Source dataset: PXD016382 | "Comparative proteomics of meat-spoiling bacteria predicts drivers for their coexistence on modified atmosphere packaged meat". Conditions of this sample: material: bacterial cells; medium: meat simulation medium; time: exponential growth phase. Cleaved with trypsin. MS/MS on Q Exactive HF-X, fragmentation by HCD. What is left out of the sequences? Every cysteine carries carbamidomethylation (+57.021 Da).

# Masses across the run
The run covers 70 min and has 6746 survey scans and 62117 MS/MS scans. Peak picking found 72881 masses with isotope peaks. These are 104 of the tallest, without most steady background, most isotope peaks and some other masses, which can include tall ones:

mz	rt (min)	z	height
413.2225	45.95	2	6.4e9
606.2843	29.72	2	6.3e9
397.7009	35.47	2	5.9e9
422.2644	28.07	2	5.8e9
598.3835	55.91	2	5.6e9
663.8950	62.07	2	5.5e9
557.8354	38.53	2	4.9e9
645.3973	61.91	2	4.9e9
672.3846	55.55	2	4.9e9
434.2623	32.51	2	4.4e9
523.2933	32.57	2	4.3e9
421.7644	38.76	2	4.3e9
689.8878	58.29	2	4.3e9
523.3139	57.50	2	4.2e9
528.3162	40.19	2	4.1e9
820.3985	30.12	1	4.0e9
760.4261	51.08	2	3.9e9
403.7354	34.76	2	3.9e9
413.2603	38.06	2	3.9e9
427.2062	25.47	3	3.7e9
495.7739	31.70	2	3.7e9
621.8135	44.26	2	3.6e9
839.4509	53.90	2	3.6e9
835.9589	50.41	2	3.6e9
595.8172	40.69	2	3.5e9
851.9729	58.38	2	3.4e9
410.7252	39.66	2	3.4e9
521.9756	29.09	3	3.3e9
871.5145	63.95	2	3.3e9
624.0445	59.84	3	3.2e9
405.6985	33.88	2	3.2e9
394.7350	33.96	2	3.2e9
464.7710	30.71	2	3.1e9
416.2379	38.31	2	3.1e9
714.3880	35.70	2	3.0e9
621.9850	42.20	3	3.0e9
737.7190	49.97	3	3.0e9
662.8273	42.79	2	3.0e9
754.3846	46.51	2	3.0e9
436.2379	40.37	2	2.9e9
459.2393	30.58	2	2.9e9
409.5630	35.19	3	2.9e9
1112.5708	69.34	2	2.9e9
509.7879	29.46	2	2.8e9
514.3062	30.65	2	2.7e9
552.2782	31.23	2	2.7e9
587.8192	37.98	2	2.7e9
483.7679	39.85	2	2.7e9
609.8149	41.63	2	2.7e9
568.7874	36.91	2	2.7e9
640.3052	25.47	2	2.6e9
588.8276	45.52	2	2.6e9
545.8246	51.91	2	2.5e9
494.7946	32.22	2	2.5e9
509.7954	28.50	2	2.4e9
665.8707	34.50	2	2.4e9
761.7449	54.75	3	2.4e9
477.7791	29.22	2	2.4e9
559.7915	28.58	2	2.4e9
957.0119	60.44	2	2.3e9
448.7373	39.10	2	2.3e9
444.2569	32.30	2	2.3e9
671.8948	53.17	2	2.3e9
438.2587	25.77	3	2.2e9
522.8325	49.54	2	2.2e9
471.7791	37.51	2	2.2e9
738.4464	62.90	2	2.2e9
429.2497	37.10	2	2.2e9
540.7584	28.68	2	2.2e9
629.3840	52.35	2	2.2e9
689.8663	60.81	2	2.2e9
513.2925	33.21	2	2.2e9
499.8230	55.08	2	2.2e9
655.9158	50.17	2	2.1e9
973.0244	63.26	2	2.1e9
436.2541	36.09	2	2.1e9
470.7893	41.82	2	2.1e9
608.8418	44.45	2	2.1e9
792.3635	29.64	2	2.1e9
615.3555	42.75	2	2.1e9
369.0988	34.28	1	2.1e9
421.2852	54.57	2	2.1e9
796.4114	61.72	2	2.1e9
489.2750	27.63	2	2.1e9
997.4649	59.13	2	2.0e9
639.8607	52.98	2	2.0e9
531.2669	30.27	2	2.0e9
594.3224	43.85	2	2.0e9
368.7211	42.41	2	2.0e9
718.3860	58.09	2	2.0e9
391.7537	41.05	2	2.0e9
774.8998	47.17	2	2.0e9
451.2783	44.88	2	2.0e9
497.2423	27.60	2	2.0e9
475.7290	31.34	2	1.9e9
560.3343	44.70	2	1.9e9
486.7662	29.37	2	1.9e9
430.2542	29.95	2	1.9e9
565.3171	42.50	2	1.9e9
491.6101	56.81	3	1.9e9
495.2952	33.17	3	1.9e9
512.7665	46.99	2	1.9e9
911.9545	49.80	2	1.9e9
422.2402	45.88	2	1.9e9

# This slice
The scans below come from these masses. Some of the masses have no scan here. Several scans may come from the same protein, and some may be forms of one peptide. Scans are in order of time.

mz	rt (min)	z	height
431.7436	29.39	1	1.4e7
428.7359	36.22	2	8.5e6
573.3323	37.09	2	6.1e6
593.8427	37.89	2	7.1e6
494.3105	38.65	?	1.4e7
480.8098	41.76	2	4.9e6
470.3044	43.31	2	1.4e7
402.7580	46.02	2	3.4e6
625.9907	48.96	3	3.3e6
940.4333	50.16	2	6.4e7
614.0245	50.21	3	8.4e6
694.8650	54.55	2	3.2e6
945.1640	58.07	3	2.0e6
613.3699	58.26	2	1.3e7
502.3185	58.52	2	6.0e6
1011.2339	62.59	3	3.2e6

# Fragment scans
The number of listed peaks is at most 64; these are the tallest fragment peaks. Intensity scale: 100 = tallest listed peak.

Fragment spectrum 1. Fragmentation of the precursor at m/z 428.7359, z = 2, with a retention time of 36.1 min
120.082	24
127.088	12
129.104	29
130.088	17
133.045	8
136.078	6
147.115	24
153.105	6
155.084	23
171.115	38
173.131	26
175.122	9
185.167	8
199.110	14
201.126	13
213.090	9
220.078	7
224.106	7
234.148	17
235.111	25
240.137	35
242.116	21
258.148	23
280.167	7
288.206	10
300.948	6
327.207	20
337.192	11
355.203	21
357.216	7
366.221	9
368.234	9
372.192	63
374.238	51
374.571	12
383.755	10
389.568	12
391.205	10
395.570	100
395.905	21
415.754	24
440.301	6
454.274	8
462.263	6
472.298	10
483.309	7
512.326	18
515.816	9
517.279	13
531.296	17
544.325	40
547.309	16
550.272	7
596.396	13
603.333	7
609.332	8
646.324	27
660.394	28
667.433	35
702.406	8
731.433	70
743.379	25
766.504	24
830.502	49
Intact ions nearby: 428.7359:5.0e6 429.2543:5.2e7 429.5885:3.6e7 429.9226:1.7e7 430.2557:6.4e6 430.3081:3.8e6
Sequence: LPDLNER - highly likely, 90%
From: Glutamyl-tRNA reductase (hemA, A0A7Z8CY61)
Interpreted peaks:
175.122: y1
531.296: y4
646.324: y5
743.379: y6
372.192: y6^2
Probable co-eluting peptide: TPGSIVAIRPM[Oxidation]K [z=3] - y1 147.115, b2 199.110, y3 391.205, y4 547.309, y5 660.394, y6 731.433, y7 830.502

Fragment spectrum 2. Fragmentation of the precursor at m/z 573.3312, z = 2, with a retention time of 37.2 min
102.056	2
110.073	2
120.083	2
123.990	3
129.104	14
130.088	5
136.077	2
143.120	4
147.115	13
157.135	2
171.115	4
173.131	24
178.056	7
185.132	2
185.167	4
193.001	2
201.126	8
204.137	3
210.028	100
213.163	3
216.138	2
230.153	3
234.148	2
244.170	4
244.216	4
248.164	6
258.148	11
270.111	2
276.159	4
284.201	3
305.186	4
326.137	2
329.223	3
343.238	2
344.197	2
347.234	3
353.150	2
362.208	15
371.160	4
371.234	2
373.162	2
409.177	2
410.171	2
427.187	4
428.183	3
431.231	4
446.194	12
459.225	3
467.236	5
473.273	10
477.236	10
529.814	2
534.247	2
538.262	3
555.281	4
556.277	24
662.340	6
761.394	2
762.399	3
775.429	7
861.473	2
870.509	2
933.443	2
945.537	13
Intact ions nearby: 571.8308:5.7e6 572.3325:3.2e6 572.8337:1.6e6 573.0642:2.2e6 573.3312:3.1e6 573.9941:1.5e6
Sequence: SLGLLKEEEK - almost certain, 99%
From: Glutamyl-tRNA reductase (hemA, A0A7Z8CY61)
Interpreted peaks:
147.115: y1
276.159: y2
534.247: y4
662.340: y5
775.429: y6
945.537: y8
473.273: y8^2
529.814: y9^2
201.126: b2
258.148: b3
371.234: b4
870.509: b8
129.104: y1-18
130.088: y1-17
173.131: a2
230.153: a3
343.238: a4
284.201: int. LGL
102.056: imm(E)

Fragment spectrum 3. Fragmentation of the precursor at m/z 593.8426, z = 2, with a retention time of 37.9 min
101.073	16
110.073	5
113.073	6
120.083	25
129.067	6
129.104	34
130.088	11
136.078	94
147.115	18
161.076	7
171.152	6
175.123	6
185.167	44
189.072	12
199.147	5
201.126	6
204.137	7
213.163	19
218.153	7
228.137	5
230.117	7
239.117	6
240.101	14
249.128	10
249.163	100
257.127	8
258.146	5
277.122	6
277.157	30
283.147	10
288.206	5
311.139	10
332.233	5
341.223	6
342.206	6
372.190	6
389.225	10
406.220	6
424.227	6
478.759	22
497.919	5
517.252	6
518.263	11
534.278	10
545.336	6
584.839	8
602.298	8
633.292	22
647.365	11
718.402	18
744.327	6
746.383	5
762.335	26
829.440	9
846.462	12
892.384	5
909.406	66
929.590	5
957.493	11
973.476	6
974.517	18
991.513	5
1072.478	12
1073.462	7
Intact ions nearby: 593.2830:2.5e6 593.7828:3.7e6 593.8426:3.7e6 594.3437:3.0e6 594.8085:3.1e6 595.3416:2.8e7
Sequence: IVQQALQQMK - almost certain, 99%
From: ABC transporter ATP-binding protein (MX635_05920, A0AAW8R8B1)
Interpreted peaks:
147.115: y1
406.220: y3
534.278: y4
647.365: y5
718.402: y6
846.462: y7
974.517: y8
213.163: b2
341.223: b3
129.104: y1-18
130.088: y1-17
517.252: y4-17
829.440: y7-17
957.493: y8-17
185.167: a2
584.839: parent-18^2
101.073: imm(Q)
Probable co-eluting peptide: LYFEDENQK [z=2] - b2 277.157, b3 424.227, y4 518.263, y5 633.292, y6 762.335, y7 909.406, y8 1072.478

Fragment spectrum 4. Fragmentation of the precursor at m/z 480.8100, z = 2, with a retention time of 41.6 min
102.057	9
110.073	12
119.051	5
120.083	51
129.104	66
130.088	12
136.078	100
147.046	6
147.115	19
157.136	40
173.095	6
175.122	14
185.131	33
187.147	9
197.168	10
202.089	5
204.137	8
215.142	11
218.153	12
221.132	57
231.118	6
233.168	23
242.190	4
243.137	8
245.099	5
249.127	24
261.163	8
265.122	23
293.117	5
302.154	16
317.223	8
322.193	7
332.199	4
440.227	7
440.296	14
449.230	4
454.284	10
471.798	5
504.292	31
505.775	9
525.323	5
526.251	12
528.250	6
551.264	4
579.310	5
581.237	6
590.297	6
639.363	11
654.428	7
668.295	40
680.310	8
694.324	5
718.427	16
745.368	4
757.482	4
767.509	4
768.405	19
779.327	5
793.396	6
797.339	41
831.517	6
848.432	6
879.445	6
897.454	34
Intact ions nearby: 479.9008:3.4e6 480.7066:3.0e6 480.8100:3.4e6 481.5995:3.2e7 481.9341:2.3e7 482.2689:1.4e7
Sequence: RFLLVGAGK - highly likely, 90%
From: Glutamyl-tRNA reductase (hemA, A0A7Z8CY61)
Interpreted peaks:
147.115: y1
204.137: y2
332.199: y4
757.482: b7
130.088: y1-17
471.798: parent-18^2
120.083: imm(F)

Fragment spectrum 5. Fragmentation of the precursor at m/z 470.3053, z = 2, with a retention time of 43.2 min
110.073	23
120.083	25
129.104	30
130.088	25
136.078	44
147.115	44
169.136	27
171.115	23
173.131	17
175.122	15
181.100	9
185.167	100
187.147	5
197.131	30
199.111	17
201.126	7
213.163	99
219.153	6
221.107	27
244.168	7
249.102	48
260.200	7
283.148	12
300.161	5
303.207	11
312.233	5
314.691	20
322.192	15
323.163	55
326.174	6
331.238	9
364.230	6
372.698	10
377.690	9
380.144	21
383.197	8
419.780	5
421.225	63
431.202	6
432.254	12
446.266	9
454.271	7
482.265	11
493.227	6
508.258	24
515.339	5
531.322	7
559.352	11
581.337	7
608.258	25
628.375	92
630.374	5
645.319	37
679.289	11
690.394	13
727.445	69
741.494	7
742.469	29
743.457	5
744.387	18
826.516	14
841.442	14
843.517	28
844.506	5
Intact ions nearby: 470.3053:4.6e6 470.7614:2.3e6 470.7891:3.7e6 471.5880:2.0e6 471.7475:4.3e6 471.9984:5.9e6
Sequence: IVVPVEGVK - almost certain, 99%
From: Glutamyl-tRNA reductase (hemA, A0A7Z8CY61)
Interpreted peaks:
147.115: y1
303.207: y3
432.254: y4
531.322: y5
628.375: y6
314.691: y6^2
727.445: y7
364.230: y7^2
826.516: y8
213.163: b2
312.233: b3
129.104: y1-18
130.088: y1-17
185.167: a2
326.174: int. PVE
383.197: int. PVEG
482.265: int. PVEGV

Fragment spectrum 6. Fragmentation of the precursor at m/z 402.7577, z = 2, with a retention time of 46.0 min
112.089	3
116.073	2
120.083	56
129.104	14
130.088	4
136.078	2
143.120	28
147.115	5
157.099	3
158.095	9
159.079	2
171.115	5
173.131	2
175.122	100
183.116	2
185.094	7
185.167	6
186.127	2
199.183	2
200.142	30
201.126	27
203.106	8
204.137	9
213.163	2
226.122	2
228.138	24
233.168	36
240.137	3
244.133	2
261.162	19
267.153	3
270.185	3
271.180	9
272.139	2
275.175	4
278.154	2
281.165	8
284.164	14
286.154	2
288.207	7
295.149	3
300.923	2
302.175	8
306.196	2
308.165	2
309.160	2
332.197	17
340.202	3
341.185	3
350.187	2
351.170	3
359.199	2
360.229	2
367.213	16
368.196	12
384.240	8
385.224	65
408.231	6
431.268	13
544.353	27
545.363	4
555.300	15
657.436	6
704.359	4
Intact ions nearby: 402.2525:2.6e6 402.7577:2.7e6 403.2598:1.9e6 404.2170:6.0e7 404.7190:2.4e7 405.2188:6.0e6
Compared with scan 4, the neutral mass is about 156.10 Da lighter. Recurring here: that scan's y1, y2 and y4.
Sequence: FLLVGAGK - almost certain, 99%
From: Glutamyl-tRNA reductase (hemA, A0A7Z8CY61)
Interpreted peaks:
147.115: y1
204.137: y2
275.175: y3
332.197: y4
431.268: y5
544.353: y6
657.436: y7
261.162: b2
129.104: y1-18
130.088: y1-17
186.127: y2-18
233.168: a2
228.138: int. VGA
270.185: int. LVG
120.083: imm(F)

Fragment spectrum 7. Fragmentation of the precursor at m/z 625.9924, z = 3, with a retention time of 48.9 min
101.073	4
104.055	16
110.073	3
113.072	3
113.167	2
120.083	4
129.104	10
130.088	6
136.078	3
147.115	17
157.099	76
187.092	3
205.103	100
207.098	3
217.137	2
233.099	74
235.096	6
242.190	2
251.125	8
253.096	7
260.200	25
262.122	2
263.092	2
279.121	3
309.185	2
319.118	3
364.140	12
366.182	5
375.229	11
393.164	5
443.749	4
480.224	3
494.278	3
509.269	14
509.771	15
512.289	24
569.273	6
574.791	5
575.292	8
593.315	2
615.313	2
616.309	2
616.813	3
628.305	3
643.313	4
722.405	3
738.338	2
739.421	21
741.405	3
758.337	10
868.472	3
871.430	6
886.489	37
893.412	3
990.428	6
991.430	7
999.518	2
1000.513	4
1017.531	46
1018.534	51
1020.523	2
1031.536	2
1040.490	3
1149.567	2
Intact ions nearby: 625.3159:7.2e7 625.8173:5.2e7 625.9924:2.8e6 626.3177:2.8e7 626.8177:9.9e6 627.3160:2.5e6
Sequence: no reliable match

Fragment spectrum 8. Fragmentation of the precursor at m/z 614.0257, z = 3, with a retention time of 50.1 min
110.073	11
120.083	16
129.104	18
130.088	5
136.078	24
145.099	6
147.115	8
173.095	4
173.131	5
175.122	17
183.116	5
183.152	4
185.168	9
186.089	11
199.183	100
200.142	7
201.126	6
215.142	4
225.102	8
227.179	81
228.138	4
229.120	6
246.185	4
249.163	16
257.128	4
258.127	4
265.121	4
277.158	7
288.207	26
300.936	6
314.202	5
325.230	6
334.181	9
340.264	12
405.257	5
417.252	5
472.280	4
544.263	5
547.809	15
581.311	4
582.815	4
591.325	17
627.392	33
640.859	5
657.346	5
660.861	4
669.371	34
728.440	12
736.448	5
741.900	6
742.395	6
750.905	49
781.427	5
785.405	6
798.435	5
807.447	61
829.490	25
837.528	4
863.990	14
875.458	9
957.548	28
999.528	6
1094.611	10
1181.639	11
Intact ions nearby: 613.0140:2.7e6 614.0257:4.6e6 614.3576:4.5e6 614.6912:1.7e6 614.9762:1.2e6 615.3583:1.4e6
Sequence: ILLYGVSHQTTPIEIR - almost certain, 99%
From: Glutamyl-tRNA reductase (hemA, A0A7Z8CY61)
Interpreted peaks:
175.122: y1
288.207: y2
417.252: y3
627.392: y5
314.202: y5^2
728.440: y6
829.490: y7
957.548: y8
1094.611: y9
547.809: y9^2
1181.639: y10
591.325: y10^2
640.859: y11^2
669.371: y12^2
750.905: y13^2
807.447: y14^2
863.990: y15^2
227.179: b2
340.264: b3
582.815: y10-17^2
660.861: y12-17^2
741.900: y13-18^2
742.395: y13-17^2
798.435: y14-18^2
199.183: a2
225.102: int. SH
249.163: int. LY-28
277.158: int. LY
334.181: int. LYG
110.073: imm(H)
136.078: imm(Y)

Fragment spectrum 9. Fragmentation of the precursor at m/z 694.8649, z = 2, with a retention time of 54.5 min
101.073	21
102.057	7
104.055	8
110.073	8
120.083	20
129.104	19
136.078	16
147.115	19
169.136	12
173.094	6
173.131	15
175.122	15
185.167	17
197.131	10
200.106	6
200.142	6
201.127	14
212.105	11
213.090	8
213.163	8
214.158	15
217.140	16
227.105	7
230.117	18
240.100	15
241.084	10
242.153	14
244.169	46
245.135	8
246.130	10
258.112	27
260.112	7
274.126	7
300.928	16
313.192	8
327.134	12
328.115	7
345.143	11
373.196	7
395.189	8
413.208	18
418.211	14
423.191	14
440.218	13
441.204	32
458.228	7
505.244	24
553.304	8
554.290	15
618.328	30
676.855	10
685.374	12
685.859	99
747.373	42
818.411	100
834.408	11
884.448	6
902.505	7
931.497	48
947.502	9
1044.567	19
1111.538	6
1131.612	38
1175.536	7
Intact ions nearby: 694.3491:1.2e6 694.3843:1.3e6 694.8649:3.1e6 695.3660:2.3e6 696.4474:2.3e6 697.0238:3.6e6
Sequence: QESLLAELSGGER - almost certain, 99%
From: ABC transporter ATP-binding protein (MX635_05920, A0AAW8R8B1)
Interpreted peaks:
175.122: y1
418.211: y4
505.244: y5
618.328: y6
747.373: y7
818.411: y8
931.497: y9
1044.567: y10
1131.612: y11
258.112: b2
345.143: b3
458.228: b4
240.100: b2-18
241.084: b2-17
327.134: b3-18
328.115: b3-17
440.218: b4-18
441.204: b4-17
553.304: b5-18
554.290: b5-17
101.073: a1
230.117: a2
685.859: parent-18^2
173.131: int. SL-28
201.127: int. SL
102.057: imm(E)

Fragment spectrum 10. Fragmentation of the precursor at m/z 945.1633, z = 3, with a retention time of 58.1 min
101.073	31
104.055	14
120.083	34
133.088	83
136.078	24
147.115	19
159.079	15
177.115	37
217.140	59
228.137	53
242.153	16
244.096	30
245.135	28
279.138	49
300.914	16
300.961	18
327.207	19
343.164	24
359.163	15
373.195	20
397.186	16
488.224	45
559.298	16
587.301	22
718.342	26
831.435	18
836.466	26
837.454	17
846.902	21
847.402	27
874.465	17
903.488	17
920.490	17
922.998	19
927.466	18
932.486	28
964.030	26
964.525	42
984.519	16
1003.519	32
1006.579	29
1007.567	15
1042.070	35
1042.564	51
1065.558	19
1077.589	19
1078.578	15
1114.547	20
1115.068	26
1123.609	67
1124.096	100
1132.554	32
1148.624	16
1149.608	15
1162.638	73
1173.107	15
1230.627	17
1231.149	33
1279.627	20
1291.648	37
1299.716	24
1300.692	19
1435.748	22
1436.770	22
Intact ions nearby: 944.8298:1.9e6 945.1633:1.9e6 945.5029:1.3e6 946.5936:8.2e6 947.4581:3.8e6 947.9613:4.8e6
Sequence: MLQDVYGVSGELIQHPSGRPYILPY with an M+1 precursor - highly likely, 85%
From: ABC transporter ATP-binding protein (MX635_05920, A0AAW8R8B1)
Interpreted peaks:
279.138: y2
1065.558: y9
1162.638: y10
1299.716: y11
920.490: y16^2
964.030: y17^2
1042.070: y19^2
1123.609: y20^2
1173.107: y21^2
1230.627: y22^2
245.135: b2
373.195: b3
488.224: b4
587.301: b5
1115.068: y20-17^2
217.140: a2
559.298: a5
343.164: int. QDV
101.073: imm(Q)
104.055: imm(M)
136.078: imm(Y)
964.525: y17^2 isotope
1042.564: y19^2 isotope

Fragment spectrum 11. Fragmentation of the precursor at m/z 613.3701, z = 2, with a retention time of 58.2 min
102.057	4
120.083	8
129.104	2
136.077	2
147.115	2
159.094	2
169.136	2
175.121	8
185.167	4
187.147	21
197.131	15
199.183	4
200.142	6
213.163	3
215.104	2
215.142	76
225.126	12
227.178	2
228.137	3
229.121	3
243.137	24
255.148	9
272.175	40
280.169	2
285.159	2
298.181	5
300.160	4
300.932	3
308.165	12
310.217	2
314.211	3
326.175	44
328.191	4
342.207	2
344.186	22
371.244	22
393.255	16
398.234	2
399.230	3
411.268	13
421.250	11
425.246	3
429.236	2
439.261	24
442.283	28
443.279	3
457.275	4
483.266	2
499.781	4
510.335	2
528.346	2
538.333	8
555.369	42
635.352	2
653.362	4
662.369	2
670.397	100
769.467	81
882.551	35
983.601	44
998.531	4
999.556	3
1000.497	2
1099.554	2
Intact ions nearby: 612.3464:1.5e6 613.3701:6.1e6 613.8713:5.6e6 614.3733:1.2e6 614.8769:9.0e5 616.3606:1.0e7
Sequence: ELTLVDLAVPR - almost certain, 99%
From: Glutamyl-tRNA reductase (hemA, A0A7Z8CY61)
Interpreted peaks:
175.121: y1
272.175: y2
371.244: y3
442.283: y4
555.369: y5
670.397: y6
769.467: y7
882.551: y8
983.601: y9
243.137: b2
344.186: b3
457.275: b4
255.148: y2-17
225.126: b2-18
326.175: b3-18
439.261: b4-18
538.333: b5-18
653.362: b6-18
102.057: a1
215.142: a2
169.136: int. VP-28
185.167: int. LV-28
197.131: int. VP
213.163: int. LV
215.104: int. VD
229.121: int. DL
300.160: int. DLA
314.211: int. TLV
328.191: int. LVD
399.230: int. VDLA
429.236: int. TLVD

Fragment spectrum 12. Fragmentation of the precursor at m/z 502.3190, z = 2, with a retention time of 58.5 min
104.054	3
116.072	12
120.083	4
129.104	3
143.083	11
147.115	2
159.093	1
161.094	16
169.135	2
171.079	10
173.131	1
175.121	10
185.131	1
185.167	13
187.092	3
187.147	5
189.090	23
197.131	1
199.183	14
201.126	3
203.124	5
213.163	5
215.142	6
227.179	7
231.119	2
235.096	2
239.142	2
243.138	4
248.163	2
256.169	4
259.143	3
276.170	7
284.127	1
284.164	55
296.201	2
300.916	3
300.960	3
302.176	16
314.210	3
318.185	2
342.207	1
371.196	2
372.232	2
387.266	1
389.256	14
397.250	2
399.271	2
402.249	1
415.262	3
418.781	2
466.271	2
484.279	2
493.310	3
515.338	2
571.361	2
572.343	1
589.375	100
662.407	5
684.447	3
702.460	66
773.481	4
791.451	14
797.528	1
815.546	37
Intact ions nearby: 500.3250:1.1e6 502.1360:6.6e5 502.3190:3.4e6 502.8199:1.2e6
Sequence: STLLSILTR - highly likely, 95%
From: ABC transporter ATP-binding protein (MX635_05920, A0AAW8R8B1)
Interpreted peaks:
175.121: y1
276.170: y2
389.256: y3
589.375: y5
702.460: y6
815.546: y7
189.090: b2
302.176: b3
415.262: b4
259.143: y2-17
372.232: y3-17
571.361: y5-18
572.343: y5-17
684.447: y6-18
797.528: y7-18
399.271: y7-18^2
171.079: b2-18
284.164: b3-18
397.250: b4-18
484.279: b5-18
161.094: a2
387.266: a4
493.310: parent-18^2
173.131: int. LS-28
187.147: int. TL-28
197.131: int. TL-18
199.183: int. LL-28
201.126: int. LS
215.142: int. TL
227.179: int. LL
296.201: int. LLS-18
314.210: int. LLS
Probable co-eluting peptide: VIEFINIR [z=2] - b2 213.163, b3 342.207, y3 402.249, y4 515.338, y5 662.407, y6 791.451

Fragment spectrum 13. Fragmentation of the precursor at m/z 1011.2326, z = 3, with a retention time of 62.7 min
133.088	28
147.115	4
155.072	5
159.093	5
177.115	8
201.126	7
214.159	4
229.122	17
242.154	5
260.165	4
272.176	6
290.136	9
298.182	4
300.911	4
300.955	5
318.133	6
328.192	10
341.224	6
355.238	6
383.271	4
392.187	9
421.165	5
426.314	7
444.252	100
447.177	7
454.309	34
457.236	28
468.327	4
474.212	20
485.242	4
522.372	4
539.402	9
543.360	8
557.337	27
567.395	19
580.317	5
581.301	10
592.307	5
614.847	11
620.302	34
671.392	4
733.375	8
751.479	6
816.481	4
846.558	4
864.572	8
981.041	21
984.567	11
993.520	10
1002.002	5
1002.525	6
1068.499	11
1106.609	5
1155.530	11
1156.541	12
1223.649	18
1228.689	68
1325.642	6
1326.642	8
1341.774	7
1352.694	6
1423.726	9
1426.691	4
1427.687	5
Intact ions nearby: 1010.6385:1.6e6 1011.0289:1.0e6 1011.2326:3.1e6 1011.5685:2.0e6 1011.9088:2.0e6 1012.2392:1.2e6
Sequence: EINNLSYAYPKQAPVLNRINLTIEAGK with an M+2 precursor - less likely, 25%
From: ABC transporter ATP-binding protein (MX635_05920, A0AAW8R8B1), if the peptide is right
Interpreted peaks:
147.115: y1
1228.689: y11
614.847: y11^2
1341.774: y12
671.392: y12^2
1223.649: y22^2
1068.499: b9

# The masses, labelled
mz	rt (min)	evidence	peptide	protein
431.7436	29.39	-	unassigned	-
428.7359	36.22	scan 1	LPDLNER	hemA
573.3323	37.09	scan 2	SLGLLKEEEK	hemA
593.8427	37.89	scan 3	IVQQALQQMK	ABC transporter ATP-binding protein (A0AAW8R8B1)
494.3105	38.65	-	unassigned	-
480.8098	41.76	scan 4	RFLLVGAGK	hemA
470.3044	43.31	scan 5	IVVPVEGVK	hemA
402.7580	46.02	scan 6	FLLVGAGK	hemA
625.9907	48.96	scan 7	unassigned	-
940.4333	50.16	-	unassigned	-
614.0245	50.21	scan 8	ILLYGVSHQTTPIEIR	hemA
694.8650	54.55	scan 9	QESLLAELSGGER	ABC transporter ATP-binding protein (A0AAW8R8B1)
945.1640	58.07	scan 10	MLQDVYGVSGELIQHPSGRPYILPY with an M+1 precursor	ABC transporter ATP-binding protein (A0AAW8R8B1)
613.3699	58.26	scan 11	ELTLVDLAVPR	hemA
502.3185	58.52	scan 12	STLLSILTR	ABC transporter ATP-binding protein (A0AAW8R8B1)
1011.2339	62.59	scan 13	EINNLSYAYPKQAPVLNRINLTIEAGK with an M+2 precursor (only a guess)	ABC transporter ATP-binding protein (A0AAW8R8B1), if the peptide is right

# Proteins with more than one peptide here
- Scans 1, 2, 4, 5, 6, 8 and 11: 7 peptides of Glutamyl-tRNA reductase (hemA, A0A7Z8CY61). These scans cover residues 3-18, 184-192, 289-299, 383-389 and 435-453 of its 461 residues.
- Scans 3, 9, 10 and 12: 4 peptides of ABC transporter ATP-binding protein (MX635_05920, A0AAW8R8B1). These scans cover residues 41-49, 116-125, 130-142 and 229-253 of its 253 residues. Scan 13 may belong here too.